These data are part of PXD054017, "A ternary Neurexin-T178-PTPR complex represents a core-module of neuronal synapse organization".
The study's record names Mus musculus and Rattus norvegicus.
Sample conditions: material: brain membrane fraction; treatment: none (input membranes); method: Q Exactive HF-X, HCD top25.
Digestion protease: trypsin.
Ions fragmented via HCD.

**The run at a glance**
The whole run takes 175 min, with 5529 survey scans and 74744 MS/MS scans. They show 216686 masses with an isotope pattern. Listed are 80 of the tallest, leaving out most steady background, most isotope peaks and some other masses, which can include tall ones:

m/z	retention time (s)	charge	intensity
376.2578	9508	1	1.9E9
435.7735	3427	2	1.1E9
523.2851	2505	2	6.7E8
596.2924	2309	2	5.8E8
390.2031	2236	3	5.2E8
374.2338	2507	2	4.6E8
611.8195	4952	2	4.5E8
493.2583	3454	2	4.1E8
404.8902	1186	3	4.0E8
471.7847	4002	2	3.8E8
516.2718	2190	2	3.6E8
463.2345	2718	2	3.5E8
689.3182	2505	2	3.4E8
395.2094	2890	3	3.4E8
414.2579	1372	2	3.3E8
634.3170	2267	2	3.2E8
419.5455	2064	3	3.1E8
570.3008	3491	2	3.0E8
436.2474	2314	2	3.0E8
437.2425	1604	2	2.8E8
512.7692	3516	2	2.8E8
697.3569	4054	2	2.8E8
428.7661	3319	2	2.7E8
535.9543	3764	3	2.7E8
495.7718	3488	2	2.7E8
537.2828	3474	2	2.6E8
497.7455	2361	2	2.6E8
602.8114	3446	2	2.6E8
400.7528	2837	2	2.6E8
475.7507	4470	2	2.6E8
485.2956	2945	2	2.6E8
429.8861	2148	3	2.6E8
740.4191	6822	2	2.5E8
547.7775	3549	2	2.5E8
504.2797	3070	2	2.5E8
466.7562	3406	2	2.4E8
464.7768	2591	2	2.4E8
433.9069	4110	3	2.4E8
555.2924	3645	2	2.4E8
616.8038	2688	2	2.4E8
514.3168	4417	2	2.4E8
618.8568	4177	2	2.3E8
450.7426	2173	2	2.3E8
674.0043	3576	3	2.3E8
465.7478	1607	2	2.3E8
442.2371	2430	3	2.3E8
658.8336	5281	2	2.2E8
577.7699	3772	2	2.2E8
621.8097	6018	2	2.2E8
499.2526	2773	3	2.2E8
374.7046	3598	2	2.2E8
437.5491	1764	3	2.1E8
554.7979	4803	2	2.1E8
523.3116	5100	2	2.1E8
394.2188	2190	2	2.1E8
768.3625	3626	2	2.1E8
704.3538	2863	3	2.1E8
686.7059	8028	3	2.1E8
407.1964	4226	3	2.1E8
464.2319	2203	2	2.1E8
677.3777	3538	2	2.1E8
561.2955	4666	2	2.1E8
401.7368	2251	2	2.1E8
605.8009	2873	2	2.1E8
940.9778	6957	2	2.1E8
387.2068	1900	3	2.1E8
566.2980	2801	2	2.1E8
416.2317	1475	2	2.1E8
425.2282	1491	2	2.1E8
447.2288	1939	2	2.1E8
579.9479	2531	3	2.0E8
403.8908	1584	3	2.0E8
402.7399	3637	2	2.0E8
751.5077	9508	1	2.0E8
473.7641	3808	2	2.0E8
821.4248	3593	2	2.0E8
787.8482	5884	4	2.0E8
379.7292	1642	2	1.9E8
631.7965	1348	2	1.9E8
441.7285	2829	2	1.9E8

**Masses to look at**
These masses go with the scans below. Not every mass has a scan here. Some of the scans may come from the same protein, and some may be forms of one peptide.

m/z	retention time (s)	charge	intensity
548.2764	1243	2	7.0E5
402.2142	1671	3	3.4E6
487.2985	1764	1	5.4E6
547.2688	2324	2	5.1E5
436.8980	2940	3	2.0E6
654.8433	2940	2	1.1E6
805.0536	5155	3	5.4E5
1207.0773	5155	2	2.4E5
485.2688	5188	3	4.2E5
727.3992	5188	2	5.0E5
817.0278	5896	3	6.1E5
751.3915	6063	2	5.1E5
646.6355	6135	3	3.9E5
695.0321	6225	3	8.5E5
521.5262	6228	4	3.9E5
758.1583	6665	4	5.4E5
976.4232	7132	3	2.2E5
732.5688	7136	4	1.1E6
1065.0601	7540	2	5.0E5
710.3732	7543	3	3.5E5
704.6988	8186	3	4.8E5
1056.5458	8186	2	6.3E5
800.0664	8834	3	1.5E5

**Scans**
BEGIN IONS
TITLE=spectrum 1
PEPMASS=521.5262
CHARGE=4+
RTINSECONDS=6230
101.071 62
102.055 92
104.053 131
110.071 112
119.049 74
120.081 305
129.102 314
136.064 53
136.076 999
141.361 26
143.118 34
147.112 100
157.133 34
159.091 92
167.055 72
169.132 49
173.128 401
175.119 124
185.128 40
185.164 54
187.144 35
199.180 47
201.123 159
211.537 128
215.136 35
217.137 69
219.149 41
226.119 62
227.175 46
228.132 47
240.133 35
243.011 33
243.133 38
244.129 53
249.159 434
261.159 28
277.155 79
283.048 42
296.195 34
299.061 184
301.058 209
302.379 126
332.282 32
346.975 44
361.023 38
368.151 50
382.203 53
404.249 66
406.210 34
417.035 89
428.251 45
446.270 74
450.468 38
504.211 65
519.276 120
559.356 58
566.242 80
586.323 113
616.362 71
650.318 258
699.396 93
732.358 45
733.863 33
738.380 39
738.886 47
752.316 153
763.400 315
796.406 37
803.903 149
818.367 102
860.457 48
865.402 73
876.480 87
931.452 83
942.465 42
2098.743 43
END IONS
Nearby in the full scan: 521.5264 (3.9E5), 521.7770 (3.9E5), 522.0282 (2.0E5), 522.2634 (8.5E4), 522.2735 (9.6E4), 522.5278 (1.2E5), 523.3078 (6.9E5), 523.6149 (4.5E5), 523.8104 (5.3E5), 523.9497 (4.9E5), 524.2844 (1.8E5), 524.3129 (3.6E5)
ID: YLSLMEDKNLLLMDKEK
P(correct): 99%
Annotated peaks:
imm(Y)	136.076
a2	249.159
y6	763.400
y1-H2O	129.102
y5	650.318
y13^2	803.903
imm(M)	104.053
y4	519.276
y1	147.112
imm(E)	102.055
y7	876.480
b2	277.155
y10^2	616.362
y3	404.249
MEDK internal	504.211
y6^2	382.203
y14^2	860.457
y12^2+i	738.886
y12^2	738.380

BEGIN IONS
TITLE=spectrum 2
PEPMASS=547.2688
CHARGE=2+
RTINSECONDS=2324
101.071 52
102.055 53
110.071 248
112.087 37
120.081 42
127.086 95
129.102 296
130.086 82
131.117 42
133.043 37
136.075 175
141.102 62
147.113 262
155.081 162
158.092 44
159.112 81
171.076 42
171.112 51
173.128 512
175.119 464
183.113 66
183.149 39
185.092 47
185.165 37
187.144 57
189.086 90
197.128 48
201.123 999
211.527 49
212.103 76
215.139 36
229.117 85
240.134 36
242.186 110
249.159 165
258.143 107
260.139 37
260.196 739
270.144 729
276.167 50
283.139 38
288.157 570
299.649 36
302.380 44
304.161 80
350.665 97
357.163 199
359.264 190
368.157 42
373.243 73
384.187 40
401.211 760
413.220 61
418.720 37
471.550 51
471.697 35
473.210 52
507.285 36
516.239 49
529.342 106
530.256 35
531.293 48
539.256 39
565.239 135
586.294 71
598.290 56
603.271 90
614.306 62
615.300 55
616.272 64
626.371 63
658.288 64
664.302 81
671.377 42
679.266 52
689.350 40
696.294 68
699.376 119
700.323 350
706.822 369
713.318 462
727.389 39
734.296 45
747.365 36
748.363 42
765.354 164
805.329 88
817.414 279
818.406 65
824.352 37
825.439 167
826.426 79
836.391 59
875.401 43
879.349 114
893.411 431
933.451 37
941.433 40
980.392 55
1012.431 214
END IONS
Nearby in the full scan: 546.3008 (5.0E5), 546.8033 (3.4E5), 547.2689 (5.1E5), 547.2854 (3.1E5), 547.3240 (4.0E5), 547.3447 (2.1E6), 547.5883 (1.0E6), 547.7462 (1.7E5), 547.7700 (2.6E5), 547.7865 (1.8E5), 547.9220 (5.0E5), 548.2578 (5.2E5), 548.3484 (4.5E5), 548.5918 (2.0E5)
ID: SLGATVC(+57.02)ETR
P(correct): 98%
Annotated peaks:
b2	201.123
a2	173.128
y1	175.119
y8	893.411
y6	765.354
y4	565.239
b3	258.143
y5	664.302
b2-H2O	183.113
y7	836.391
imm(E)	102.055
y2	276.167
y1-NH3	158.092
y8-H2O	875.401
imm(C(cam))	133.043
imm(R-NH3)	112.087
b3-H2O	240.134
Apparently also in the isolation window: DLPNRTEDPSDPER, 3+, precursor 547.59. Ions: b2 229.117, y2 304.161, y3 401.211, y4 516.239, y5 603.271, y6 700.323, b8 941.433

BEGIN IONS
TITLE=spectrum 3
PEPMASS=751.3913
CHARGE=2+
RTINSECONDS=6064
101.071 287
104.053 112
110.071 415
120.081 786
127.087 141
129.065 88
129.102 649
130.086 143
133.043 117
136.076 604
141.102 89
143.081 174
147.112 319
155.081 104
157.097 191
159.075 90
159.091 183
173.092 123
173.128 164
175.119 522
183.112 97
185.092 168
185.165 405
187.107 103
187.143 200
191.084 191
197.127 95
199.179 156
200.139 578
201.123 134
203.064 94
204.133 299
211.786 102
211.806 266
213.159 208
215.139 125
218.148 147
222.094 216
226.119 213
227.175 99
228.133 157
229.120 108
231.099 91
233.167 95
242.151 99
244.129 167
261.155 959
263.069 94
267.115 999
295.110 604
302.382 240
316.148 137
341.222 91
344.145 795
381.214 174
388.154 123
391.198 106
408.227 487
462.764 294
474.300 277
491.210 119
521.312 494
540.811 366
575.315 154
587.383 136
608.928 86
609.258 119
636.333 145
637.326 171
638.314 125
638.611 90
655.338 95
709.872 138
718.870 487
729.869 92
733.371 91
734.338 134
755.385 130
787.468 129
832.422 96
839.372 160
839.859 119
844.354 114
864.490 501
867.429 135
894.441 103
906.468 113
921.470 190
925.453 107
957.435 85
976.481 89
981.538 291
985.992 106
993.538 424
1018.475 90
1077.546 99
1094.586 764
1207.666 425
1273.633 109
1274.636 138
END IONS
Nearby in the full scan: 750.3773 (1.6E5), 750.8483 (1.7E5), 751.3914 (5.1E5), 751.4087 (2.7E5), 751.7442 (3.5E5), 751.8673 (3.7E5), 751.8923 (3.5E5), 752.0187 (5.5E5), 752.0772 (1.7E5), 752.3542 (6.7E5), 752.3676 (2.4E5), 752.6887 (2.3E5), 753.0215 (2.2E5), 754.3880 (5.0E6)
ID: MYLTENYITVVR
P(correct): 99%
Annotated peaks:
a2	267.115
y9	1094.586
imm(Y)	136.076
b2	295.110
y1	175.119
y7	864.490
y10	1207.666
y8	993.538
y4	474.300
y5	587.383
imm(M)	104.053
NYI internal	391.198
y9-NH3	1077.546

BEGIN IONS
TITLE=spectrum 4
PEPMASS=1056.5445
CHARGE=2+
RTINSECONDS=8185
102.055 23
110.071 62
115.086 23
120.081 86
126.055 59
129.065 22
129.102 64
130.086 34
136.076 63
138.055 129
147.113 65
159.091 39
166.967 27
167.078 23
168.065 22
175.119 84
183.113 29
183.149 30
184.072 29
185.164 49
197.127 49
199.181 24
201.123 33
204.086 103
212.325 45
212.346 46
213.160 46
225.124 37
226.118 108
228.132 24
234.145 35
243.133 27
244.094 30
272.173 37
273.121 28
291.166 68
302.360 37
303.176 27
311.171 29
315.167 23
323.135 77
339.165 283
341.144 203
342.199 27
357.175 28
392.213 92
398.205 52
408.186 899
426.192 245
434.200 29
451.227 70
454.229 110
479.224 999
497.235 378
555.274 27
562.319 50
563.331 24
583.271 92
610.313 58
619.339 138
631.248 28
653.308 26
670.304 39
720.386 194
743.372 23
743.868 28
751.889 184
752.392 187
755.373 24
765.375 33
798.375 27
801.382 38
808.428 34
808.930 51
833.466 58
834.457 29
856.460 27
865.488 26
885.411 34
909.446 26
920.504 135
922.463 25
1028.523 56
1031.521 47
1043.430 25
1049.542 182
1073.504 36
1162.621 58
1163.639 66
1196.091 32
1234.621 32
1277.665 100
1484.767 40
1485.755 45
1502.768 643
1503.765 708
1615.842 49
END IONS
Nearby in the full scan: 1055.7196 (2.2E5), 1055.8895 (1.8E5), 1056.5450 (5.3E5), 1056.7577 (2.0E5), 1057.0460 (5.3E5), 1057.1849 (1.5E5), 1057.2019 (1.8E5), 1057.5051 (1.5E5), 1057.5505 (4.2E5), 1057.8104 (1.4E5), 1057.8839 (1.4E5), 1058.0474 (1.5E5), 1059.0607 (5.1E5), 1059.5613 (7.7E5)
ID: (-17.03)-QLNSALPQDIESLTGGLTGSK
P(correct): 99%
Annotated peaks:
b5-H2O	479.224
b4-H2O	408.186
y15+i	1503.765
y15	1502.768
b5	497.235
b3	339.165
b4	426.192
PQD internal	341.144
y8	720.386
y15^2+i	752.392
y15^2	751.889
y11	1049.542
y7	619.339
y10	920.504
LPQD internal	454.229
PQ internal	226.118
y13	1277.665
y4	392.213
PQDIE internal	583.271
y3	291.166
y12+i	1163.639
y1	147.113
y1-H2O	129.102
y12	1162.621
y9	833.466
b6	610.313
a4	398.205
y16^2+i	808.930
y6	562.319
a2	197.127
y16	1615.842
y11-H2O	1031.521
y15-NH3	1485.755
y15-H2O	1484.767
PQDIES internal	670.304
b2	225.124
y2	234.145
y16^2	808.428
y1-NH3	130.086
SL internal	201.123
QD internal	244.094
y9+i	834.457
a3	311.171
SL-H2O internal	183.113
NSA internal	273.121
y15-NH3^2+i	743.868
QDI internal	357.175
IE internal	243.133
y6+i	563.331
LN internal	228.132
y15-NH3^2	743.372
LNS internal	315.167
imm(E)	102.055

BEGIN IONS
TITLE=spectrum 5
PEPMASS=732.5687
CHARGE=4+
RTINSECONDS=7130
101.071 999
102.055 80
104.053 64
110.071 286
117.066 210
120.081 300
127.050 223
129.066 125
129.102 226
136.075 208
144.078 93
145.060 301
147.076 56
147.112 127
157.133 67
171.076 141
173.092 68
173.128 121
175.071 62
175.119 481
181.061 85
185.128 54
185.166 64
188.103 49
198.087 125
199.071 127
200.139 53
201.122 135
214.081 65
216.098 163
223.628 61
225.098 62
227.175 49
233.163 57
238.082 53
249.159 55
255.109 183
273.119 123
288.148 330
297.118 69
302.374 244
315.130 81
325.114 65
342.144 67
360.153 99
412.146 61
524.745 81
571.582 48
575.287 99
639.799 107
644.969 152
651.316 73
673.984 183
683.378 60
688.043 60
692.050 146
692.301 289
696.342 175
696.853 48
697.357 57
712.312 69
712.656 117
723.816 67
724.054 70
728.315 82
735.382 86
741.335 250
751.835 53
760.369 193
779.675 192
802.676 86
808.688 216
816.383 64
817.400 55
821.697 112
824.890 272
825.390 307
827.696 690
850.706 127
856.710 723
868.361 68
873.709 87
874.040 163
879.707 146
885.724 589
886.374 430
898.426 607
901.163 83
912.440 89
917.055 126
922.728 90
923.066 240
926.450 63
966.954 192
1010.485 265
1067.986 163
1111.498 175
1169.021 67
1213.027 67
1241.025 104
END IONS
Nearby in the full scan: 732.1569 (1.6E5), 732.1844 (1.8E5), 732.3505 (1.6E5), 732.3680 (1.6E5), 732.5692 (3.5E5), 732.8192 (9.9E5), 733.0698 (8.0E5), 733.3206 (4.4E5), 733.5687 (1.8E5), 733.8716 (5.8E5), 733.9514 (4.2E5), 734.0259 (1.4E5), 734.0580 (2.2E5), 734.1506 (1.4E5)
ID: GSQSSGSDSDSHFEQLMVNMLDERDR
P(correct): 99%
Annotated peaks:
imm(Q)	101.071
y22^3	856.710
y21^3	827.696
y14^2	898.426
y23^3	885.724
y1	175.119
y4^2	288.148
y13^2+i	825.390
b2	145.060
imm(F)	120.081
imm(H)	110.071
y13^2	824.890
y18^3	741.335
b2-H2O	127.050
y20^3	808.688
a2	117.066
y12^2	760.369
y15^2	966.954
y19^3	779.675
y16^3	673.984
b3-H2O	255.109
y18^2	1111.498
y11^2	696.342
SQ internal	216.098
y17^2	1067.986
y15^3	644.969
SQ-H2O internal	198.087
b3	273.119
y10^2	639.799
y4	575.287
b4	360.153
precursor-NH3^4	728.315
y8^2	524.745
imm(E)	102.055
b4-H2O	342.144
y19^2	1169.021
y13-NH3^2	816.383
imm(M)	104.053
SH internal	225.098
SS internal	175.071
y3^2	223.628
y11^2+2i	697.357
SS-CO internal	147.076
SQ-CO internal	188.103
y11^2+i	696.853

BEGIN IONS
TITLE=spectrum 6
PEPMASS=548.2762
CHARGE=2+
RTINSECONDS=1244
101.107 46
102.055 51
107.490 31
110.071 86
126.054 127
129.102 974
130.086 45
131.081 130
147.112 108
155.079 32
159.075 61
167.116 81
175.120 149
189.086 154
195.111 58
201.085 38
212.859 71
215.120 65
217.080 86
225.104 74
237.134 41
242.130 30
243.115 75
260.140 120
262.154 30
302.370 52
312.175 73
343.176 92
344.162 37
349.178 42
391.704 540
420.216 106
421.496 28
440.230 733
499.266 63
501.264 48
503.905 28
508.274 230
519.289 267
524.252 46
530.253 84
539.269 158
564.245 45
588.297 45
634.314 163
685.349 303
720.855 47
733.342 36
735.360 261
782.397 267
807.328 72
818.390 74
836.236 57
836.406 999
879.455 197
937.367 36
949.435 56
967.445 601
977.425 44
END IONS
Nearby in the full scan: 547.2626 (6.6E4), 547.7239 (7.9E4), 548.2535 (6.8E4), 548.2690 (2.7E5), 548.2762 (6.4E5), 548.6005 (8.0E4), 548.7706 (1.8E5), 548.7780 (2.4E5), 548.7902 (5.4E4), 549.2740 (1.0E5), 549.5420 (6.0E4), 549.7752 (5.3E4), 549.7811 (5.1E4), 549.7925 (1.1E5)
ID: KMTTDVASSR
P(correct): 99%
Annotated peaks:
y8	836.406
y9	967.445
y5	519.289
y7	735.360
y6	634.314
precursor-H2O^2	539.269
y1	175.120
b2	260.140
y4	420.216
b3-H2O	343.176
b2-NH3	243.115
y8-H2O	818.390
y9-H2O	949.435
y5-H2O	501.264
a1	101.107
y3	349.178
b3-NH3	344.162
y2	262.154
b2-H2O	242.130

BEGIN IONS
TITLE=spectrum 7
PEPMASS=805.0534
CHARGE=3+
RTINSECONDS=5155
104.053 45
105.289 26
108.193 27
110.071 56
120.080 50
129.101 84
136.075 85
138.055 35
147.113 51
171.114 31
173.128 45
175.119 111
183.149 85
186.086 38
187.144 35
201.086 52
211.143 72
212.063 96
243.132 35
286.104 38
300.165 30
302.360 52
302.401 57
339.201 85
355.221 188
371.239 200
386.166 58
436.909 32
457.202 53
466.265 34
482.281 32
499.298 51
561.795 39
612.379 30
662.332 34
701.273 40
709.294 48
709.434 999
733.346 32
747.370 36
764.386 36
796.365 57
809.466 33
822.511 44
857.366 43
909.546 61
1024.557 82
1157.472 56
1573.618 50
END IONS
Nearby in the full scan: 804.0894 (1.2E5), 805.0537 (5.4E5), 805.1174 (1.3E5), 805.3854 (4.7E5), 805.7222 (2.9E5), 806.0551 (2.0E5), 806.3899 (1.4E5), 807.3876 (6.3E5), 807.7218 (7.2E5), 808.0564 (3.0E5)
ID: GGAEAAGSAGGAAGGDMTDSIPLQPVR
P(correct): 99%
Annotated peaks:
y6	709.434
y3	371.239
y6^2	355.221
y1	175.119
PLQ internal	339.201
IP-CO internal	183.149
y9	1024.557
IP internal	211.143
y8	909.546
b5	386.166
b16	1157.472
b6	457.202
AE internal	201.086
y4	499.298
b20-H2O	1573.618
imm(M)	104.053
y7	822.511
b12	857.366
b3	186.086
y5	612.379

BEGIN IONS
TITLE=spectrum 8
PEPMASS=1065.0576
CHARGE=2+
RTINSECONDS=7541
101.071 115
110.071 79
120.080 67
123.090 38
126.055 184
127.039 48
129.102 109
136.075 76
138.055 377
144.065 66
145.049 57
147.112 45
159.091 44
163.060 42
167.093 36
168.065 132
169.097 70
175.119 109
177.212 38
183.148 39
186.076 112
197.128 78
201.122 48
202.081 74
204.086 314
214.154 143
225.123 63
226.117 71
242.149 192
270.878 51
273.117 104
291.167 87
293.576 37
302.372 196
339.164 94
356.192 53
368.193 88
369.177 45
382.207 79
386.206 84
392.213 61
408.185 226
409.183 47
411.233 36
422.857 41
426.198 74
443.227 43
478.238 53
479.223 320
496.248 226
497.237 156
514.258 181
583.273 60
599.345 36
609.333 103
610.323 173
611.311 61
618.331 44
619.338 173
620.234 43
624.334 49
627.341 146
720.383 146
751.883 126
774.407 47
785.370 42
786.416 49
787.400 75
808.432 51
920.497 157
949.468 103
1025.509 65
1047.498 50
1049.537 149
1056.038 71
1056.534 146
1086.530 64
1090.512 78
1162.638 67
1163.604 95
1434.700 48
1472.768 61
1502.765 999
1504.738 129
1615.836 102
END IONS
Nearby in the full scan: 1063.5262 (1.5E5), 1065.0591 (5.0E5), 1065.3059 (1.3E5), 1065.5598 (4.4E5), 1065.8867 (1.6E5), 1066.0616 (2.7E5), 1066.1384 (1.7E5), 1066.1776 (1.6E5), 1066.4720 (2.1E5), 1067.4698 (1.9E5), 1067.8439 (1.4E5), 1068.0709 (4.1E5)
Against scan 4, this peptide measures about 17.03 Da heavier. Shared peaks include scan 4's y8, y10, y11, y12, y15, y15^2, y16 and y16^2. Moved by the same mass: that scan's b2 to 242.149, b3 to 356.192, b4 to 443.227, b5 to 514.258, b6 to 627.341.
ID: QLNSALPQDIESLTGGLTGSK
P(correct): 99%
Annotated peaks:
y15	1502.765
b5-H2O	496.248
b2	242.149
b5	514.258
b6-NH3	610.323
y7	619.338
y10	920.497
b5-NH3	497.237
y11	1049.537
y8	720.383
precursor-NH3^2	1056.534
b6	627.341
a2	214.154
y15^2	751.883
a1	101.071
y1-H2O	129.102
NSA internal	273.117
b9-H2O	949.468
b6-H2O	609.333
y16	1615.836
b3-NH3	339.164
y3	291.167
LNSA internal	386.206
NS internal	202.081
b4-NH3	426.198
PQ internal	226.117
precursor-H2O^2	1056.038
y12	1162.638
b2-NH3	225.123
y4	392.213
PQDIE internal	583.273
b3	356.192
y16^2	808.432
SL internal	201.122
y1	147.112
b4	443.227
a6	599.345

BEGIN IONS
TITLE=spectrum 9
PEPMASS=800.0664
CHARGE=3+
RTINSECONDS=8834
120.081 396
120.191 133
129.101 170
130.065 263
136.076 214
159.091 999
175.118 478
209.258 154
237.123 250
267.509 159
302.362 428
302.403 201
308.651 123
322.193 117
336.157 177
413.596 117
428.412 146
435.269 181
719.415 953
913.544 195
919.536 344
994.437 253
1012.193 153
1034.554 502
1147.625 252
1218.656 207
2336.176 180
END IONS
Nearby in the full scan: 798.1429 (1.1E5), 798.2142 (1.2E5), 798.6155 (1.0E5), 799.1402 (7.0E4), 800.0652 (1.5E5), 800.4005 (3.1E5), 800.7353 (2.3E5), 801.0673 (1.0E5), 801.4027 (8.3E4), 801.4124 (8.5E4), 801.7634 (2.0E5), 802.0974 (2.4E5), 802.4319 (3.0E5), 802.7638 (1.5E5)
ID: TYAAC(+57.02)QDALWALDSLGQVFIR
P(correct): 90%
Annotated peaks:
imm(W)	159.091
y6	719.415
y9	1034.554
y1	175.118
imm(F)	120.081
y8	919.536
b9	994.437
y10	1147.625
a2	237.123
imm(Y)	136.076
y11	1218.656
y3	435.269
b3	336.157

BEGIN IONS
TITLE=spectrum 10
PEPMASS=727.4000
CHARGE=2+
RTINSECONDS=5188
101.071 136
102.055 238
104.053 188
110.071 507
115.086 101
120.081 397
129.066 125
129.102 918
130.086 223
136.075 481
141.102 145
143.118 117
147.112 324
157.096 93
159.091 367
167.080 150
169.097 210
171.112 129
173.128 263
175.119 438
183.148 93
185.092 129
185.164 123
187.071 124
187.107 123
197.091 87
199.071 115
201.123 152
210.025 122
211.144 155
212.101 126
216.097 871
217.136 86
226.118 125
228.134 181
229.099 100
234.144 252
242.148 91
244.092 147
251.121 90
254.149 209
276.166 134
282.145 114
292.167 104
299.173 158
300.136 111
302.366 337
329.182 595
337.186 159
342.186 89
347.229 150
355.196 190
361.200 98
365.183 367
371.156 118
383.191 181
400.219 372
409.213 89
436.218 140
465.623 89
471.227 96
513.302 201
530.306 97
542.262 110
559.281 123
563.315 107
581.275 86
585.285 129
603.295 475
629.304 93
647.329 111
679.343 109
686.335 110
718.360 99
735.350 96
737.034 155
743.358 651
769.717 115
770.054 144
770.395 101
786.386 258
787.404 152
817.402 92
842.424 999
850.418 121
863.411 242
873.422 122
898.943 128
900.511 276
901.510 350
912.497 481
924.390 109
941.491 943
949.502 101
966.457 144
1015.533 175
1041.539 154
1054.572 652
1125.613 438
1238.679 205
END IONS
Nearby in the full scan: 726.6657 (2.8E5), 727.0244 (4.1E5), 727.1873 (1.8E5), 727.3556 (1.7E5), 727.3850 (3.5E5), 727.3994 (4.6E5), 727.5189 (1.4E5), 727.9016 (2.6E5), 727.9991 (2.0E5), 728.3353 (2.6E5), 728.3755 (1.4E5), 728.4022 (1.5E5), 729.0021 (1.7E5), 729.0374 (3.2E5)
ID: TNLALVVGTHSWR
P(correct): 99%
Annotated peaks:
y7	842.424
y8	941.491
b2	216.097
y9	1054.572
y6	743.358
b3	329.182
imm(H)	110.071
y10	1125.613
y1	175.119
b4	400.219
imm(W)	159.091
y11	1238.679
b5	513.302
b4-NH3	383.191
NLA internal	299.173
y4	585.285
b2-NH3	199.071
y5	686.335
y10^2	563.315
y2	361.200

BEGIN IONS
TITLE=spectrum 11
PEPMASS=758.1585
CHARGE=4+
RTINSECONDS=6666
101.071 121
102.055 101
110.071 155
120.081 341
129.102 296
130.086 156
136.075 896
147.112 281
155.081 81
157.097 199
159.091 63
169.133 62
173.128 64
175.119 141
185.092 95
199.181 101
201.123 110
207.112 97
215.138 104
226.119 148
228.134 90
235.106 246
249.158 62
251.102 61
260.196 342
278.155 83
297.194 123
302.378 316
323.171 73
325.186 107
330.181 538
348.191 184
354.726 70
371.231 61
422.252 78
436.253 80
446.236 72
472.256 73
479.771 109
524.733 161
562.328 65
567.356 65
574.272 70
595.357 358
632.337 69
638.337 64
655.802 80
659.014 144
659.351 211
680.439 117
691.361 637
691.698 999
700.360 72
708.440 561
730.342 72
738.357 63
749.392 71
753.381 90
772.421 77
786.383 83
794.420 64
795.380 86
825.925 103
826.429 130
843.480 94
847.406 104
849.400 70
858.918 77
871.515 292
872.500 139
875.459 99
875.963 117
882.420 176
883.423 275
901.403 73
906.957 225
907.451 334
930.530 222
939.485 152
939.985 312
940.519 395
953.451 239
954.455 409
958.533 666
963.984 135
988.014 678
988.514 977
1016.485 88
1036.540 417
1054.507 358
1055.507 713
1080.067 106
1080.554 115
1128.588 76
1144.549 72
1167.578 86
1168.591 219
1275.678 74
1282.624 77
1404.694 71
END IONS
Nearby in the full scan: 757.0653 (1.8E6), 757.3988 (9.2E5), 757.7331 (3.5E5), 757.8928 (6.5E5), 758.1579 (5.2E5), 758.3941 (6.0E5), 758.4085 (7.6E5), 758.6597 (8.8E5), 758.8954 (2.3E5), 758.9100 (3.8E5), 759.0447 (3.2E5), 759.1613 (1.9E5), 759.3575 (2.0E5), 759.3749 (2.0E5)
ID: LREPVLYSPPGAVFVEPNRNEYLELK
P(correct): 99%
Annotated peaks:
y18^3+i	691.698
y17^2+i	988.514
imm(Y)	136.075
y17^2	988.014
b8	958.533
y18^3	691.361
b6	708.440
y18^2	1036.540
b8-H2O	940.519
b5	595.357
y2	260.196
imm(F)	120.081
y16^2+i	939.985
y1-H2O	129.102
b7	871.515
y1	147.112
a8	930.530
y17^3+i	659.351
y1-NH3	130.086
y16^2	939.485
PGA internal	226.119
y17^3	659.014
y13^2+i	826.429
a6	680.439
y14^2+i	875.963
y19^2+i	1080.554
b8^2	479.771
PGAV internal	325.186
y19^2	1080.067
y13^2	825.925
imm(E)	102.055
y14^2	875.459
GAV internal	228.134
b7^2	436.253
y10	1275.678
PPGA internal	323.171
PGAVF internal	472.256
y11	1404.694
b6^2	354.726
b12-NH3^2	632.337
a5	567.356
y6	794.420
y10^2	638.337
y3-H2O	371.231

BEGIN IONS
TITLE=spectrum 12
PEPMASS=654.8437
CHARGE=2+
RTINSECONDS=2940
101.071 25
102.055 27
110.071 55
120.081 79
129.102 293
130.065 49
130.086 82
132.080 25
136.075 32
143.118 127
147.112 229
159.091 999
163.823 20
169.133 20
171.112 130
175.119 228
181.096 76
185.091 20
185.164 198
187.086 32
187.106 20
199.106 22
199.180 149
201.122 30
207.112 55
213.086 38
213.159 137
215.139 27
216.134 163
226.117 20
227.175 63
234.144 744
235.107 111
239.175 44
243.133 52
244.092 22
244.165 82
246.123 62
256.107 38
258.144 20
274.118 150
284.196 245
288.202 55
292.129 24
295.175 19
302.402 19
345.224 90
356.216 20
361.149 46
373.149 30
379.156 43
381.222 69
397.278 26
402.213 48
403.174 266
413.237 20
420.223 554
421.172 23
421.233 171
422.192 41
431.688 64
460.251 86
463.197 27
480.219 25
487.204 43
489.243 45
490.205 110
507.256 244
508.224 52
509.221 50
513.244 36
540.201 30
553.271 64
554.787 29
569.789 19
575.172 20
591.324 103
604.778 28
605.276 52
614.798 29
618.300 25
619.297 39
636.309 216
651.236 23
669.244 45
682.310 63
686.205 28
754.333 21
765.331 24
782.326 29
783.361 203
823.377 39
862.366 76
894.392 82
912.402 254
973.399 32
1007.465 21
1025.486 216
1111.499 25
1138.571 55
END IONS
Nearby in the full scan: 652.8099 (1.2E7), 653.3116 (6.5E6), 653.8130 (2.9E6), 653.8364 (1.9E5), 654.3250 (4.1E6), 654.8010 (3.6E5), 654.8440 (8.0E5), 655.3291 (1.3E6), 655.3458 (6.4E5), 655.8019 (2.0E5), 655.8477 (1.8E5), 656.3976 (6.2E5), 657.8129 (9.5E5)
ID: GIIIETEGDHPK
P(correct): 99%
Annotated peaks:
y1-H2O	129.102
y8	912.402
b3	284.196
y1	147.112
y9	1025.486
y7	783.361
b2	171.112
a2	143.118
y2	244.165
y1-NH3	130.086
y8-H2O	894.392
y3	381.222
y5	553.271
y6	682.310
imm(H)	110.071
y10	1138.571
y9^2	513.244
imm(E)	102.055
b4	397.278
IIE internal	356.216
y10^2	569.789

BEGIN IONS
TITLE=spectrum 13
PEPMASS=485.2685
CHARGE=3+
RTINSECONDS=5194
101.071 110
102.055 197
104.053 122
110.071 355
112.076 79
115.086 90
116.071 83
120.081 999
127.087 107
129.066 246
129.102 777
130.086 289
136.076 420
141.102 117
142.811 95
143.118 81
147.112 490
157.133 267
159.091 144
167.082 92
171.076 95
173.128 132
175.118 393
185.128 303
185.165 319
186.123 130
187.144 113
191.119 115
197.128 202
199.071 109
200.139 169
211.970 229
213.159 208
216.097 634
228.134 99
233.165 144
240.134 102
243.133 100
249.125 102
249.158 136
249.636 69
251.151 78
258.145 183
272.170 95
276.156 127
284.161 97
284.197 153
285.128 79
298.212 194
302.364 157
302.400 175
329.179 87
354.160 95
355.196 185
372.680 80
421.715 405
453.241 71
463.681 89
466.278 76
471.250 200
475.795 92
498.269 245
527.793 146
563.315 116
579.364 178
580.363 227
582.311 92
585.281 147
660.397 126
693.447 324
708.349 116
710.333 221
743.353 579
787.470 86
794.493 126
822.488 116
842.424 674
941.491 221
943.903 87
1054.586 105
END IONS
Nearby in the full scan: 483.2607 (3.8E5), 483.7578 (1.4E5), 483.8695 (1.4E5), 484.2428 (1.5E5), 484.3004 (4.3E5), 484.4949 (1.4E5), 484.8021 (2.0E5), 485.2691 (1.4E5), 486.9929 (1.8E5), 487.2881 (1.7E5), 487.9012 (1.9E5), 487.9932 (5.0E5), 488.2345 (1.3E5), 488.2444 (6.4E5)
Same neutral mass as scan 10, at another charge and at about the same time. Recurring here: scan 10's b3, y1, y4, y6, y7, y8, y9 and y10^2.
ID: TNLALVVGTHSWR
P(correct): 99%
Annotated peaks:
y7	842.424
b2	216.097
y6	743.353
y7^2	421.715
y1	175.118
imm(H)	110.071
y8	941.491
y8^2	471.250
LAL internal	298.212
VGT internal	258.145
ALV internal	284.197
y4	585.281
y9^2	527.793
imm(W)	159.091
y10^2	563.315
b2-NH3	199.071
y9	1054.586
VGT-H2O internal	240.134
b3	329.179

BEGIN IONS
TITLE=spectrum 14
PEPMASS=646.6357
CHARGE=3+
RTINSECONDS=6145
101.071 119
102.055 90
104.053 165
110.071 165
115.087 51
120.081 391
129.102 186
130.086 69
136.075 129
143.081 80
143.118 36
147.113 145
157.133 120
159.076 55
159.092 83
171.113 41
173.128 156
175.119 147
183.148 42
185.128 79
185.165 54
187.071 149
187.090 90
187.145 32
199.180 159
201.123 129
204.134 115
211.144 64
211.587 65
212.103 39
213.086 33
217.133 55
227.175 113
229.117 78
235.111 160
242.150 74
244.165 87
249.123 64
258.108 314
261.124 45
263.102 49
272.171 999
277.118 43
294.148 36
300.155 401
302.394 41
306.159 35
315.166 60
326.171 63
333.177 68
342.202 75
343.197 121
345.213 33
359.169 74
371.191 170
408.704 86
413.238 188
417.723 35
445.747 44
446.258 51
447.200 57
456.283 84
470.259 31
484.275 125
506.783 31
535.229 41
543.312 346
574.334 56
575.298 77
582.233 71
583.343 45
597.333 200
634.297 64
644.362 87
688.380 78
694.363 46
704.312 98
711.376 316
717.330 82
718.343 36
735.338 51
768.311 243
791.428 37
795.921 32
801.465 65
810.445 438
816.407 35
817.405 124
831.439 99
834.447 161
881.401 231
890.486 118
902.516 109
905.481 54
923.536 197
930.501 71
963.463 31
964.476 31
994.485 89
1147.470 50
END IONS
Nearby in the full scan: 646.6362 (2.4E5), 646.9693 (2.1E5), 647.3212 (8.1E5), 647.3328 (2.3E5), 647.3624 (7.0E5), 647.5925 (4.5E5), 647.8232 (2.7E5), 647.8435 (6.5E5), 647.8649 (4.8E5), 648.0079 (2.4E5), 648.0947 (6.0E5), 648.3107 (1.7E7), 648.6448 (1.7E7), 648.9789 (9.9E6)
ID: MMNSHFLDGNFTPLEGK
P(correct): 95%
Annotated peaks:
LEG internal	300.155
imm(F)	120.081
y5	543.312
y1-H2O	129.102
imm(H)	110.071
imm(M)	104.053
y1	147.113
y2	204.134
imm(E)	102.055
y6	644.362
y1-NH3	130.086
y3	333.177
y3-H2O	315.166
y8	905.481
y4	446.258
b10	1147.470
y7	791.428
Apparently also in the isolation window: DFQTLLTETPK, 2+, precursor 646.84. Ions: y2 244.165, b2 263.102, y3 345.213, y5 575.298, y6 688.380, y7 801.465, y8 902.516

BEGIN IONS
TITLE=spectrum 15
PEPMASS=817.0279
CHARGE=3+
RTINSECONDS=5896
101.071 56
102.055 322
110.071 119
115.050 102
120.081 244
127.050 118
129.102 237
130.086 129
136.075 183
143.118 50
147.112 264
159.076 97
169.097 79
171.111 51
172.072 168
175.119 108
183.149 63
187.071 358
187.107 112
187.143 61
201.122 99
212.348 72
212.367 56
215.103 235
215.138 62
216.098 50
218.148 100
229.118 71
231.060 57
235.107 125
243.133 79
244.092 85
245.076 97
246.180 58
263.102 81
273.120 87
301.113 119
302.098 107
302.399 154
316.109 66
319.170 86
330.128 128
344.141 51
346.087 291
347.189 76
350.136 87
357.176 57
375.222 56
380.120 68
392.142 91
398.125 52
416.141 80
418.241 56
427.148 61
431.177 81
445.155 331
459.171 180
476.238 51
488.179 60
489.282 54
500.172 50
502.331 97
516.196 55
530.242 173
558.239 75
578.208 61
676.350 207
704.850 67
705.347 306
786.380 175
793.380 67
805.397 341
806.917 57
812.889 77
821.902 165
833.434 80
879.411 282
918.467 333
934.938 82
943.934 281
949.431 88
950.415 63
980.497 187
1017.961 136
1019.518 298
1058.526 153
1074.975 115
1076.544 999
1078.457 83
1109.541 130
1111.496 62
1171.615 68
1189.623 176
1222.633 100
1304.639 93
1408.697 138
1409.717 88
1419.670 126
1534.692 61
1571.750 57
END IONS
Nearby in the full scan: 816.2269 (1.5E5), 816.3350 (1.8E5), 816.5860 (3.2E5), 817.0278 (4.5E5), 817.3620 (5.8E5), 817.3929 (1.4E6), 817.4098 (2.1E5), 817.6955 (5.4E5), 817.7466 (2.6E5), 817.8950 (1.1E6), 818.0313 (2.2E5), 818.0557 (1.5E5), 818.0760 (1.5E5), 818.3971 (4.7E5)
ID: GGGEDFEDAYGELEFKNDETVK
P(correct): 99%
Annotated peaks:
imm(E)	102.055
y6	705.347
y15^2	879.411
y16^2	943.934
y1	147.112
imm(F)	120.081
y1-H2O	129.102
y11^2	676.350
y8	980.497
imm(Y)	136.075
y13^2	786.380
b3	172.072
y14^2	821.902
y12	1408.697
y9	1109.541
y1-NH3	130.086
b4	301.113
y18^2	1074.975
GED internal	302.098
b2	115.050
y10	1222.633
EDF internal	392.142
y12+i	1409.717
a4	273.120
DAY internal	350.136
GGE internal	244.092
y16-H2O^2	934.938
b5	416.141
y7	833.434
y14-H2O^2	812.889
y12^2	704.850
EDA internal	316.109
y2	246.180
y13	1571.750
b5-H2O	398.125
Apparently also in the isolation window: VDDDLGTIESLEEAK, 2+, precursor 817.39. Ions: b2 215.103, y2 218.148, b3 330.128, y3 347.189, b4 445.155, y4 476.238, b5 558.239, y7 805.397, y8 918.467, y9 1019.518, y10 1076.544, y11 1189.623, y12 1304.639, y13 1419.670, y14 1534.692

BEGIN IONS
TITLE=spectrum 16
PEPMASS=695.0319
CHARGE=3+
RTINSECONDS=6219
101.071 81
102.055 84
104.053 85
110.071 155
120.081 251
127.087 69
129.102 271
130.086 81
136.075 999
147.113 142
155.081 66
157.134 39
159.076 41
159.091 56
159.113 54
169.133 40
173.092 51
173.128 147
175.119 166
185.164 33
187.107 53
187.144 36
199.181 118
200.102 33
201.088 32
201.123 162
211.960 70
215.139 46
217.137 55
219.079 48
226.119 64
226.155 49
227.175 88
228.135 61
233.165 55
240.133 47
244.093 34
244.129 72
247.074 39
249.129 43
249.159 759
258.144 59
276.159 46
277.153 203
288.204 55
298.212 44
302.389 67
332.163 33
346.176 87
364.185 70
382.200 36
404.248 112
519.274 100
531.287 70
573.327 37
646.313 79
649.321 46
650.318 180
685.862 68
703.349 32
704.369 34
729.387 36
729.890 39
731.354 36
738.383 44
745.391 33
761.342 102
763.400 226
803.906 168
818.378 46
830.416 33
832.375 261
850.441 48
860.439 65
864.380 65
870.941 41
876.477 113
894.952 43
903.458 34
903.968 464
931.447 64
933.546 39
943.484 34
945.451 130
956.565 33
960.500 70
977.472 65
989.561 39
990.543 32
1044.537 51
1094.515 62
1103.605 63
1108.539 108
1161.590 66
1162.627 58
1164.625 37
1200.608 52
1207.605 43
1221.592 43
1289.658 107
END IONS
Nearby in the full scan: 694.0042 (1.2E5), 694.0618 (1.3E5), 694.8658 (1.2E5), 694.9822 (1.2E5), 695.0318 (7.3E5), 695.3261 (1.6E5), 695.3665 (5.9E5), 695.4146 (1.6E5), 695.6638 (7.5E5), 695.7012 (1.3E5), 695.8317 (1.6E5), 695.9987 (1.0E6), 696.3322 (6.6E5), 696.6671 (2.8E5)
Same neutral mass as scan 1, at another charge and at about the same time. The peaks in common include that scan's y4, y5, y6, y6^2, y7, y12^2, y13^2 and y14^2.
ID: YLSLMEDKNLLLMDKEK
P(correct): 99%
Annotated peaks:
imm(Y)	136.075
a2	249.159
y15^2	903.968
y1-H2O	129.102
y6	763.400
b2	277.153
y5	650.318
y13^2	803.906
LS internal	201.123
LS-CO internal	173.128
y1	147.113
LL-CO internal	199.181
y7	876.477
y3	404.248
y4	519.274
LL internal	227.175
b3-H2O	346.176
imm(M)	104.053
imm(E)	102.055
y1-NH3	130.086
DK internal	244.129
b3	364.185
y16^2	960.500
y14^2	860.439
y9	1103.605
b9	1094.515
NL internal	228.135
y2-H2O	258.144
MD-CO internal	219.079
y2	276.159
y12^2	738.383
b10	1207.605
y15-H2O^2	894.952
y12-NH3^2	729.890
y8	989.561
MD internal	247.074
y6^2	382.200
y12-H2O^2	729.387
y6-H2O	745.391
SLM internal	332.163
Apparently also in the isolation window: AEGSEYQVLYIADDNEIR, 3+, precursor 695.66. Ions: y1 175.119, b2 201.088, y2 288.204, y4 531.287, y5 646.313, y6 761.342, y7 832.375, b8 864.380, y8 945.451, y10 1221.592

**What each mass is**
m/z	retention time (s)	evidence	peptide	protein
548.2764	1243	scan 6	KMTTDVASSR	Ppfia2
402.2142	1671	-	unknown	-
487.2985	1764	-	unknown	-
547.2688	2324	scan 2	SLGATVC(+57.02)ETR	Tecpr2
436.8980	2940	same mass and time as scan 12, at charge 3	GIIIETEGDHPK	Slc8a3
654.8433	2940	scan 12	GIIIETEGDHPK	Slc8a3
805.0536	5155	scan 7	GGAEAAGSAGGAAGGDMTDSIPLQPVR	Atp9a
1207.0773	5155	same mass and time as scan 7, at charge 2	GGAEAAGSAGGAAGGDMTDSIPLQPVR	Atp9a
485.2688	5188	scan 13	TNLALVVGTHSWR	Slc8a3
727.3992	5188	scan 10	TNLALVVGTHSWR	Slc8a3
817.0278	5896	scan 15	GGGEDFEDAYGELEFKNDETVK	Slc8a3
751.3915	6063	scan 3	MYLTENYITVVR	Slitrk5
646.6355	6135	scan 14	MMNSHFLDGNFTPLEGK	Slc8a3
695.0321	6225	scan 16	YLSLMEDKNLLLMDKEK	Ryr2
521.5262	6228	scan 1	YLSLMEDKNLLLMDKEK	Ryr2
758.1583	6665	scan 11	LREPVLYSPPGAVFVEPNRNEYLELK	Slitrk5
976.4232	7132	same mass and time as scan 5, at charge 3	GSQSSGSDSDSHFEQLMVNMLDERDR	Ppfia2
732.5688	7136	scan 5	GSQSSGSDSDSHFEQLMVNMLDERDR	Ppfia2
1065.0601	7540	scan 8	QLNSALPQDIESLTGGLTGSK	Ppfia2
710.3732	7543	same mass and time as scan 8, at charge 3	QLNSALPQDIESLTGGLTGSK	Ppfia2
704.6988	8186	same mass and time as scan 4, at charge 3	(-17.03)-QLNSALPQDIESLTGGLTGSK	Ppfia2
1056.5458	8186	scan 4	(-17.03)-QLNSALPQDIESLTGGLTGSK	Ppfia2
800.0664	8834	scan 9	TYAAC(+57.02)QDALWALDSLGQVFIR	Tecpr2

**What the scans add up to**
- Scans 2 and 9: 2 peptides of MKIAA0297 protein (Tecpr2, Q6ZQE1). These scans cover residues 391-400 and 1194-1214 of its 1431 residues.
- Scans 3 and 11: 2 peptides of SLIT and NTRK-like protein 5 (Slitrk5, Q810B7). These scans cover residues 414-425 and 910-935 of its 957 residues.
- Scans 4, 5, 6 and 8: 3 peptides of Liprin-alpha-2 (Ppfia2, Q8BSS9). These scans cover residues 19-44, 76-96 and 1234-1243 of its 1257 residues.
- Scans 10, 12, 13, 14 and 15: 4 peptides of Sodium/calcium exchanger 3 (Slc8a3, S4R2P9). These scans cover residues 272-283, 291-307, 575-596 and 688-700 of its 928 residues.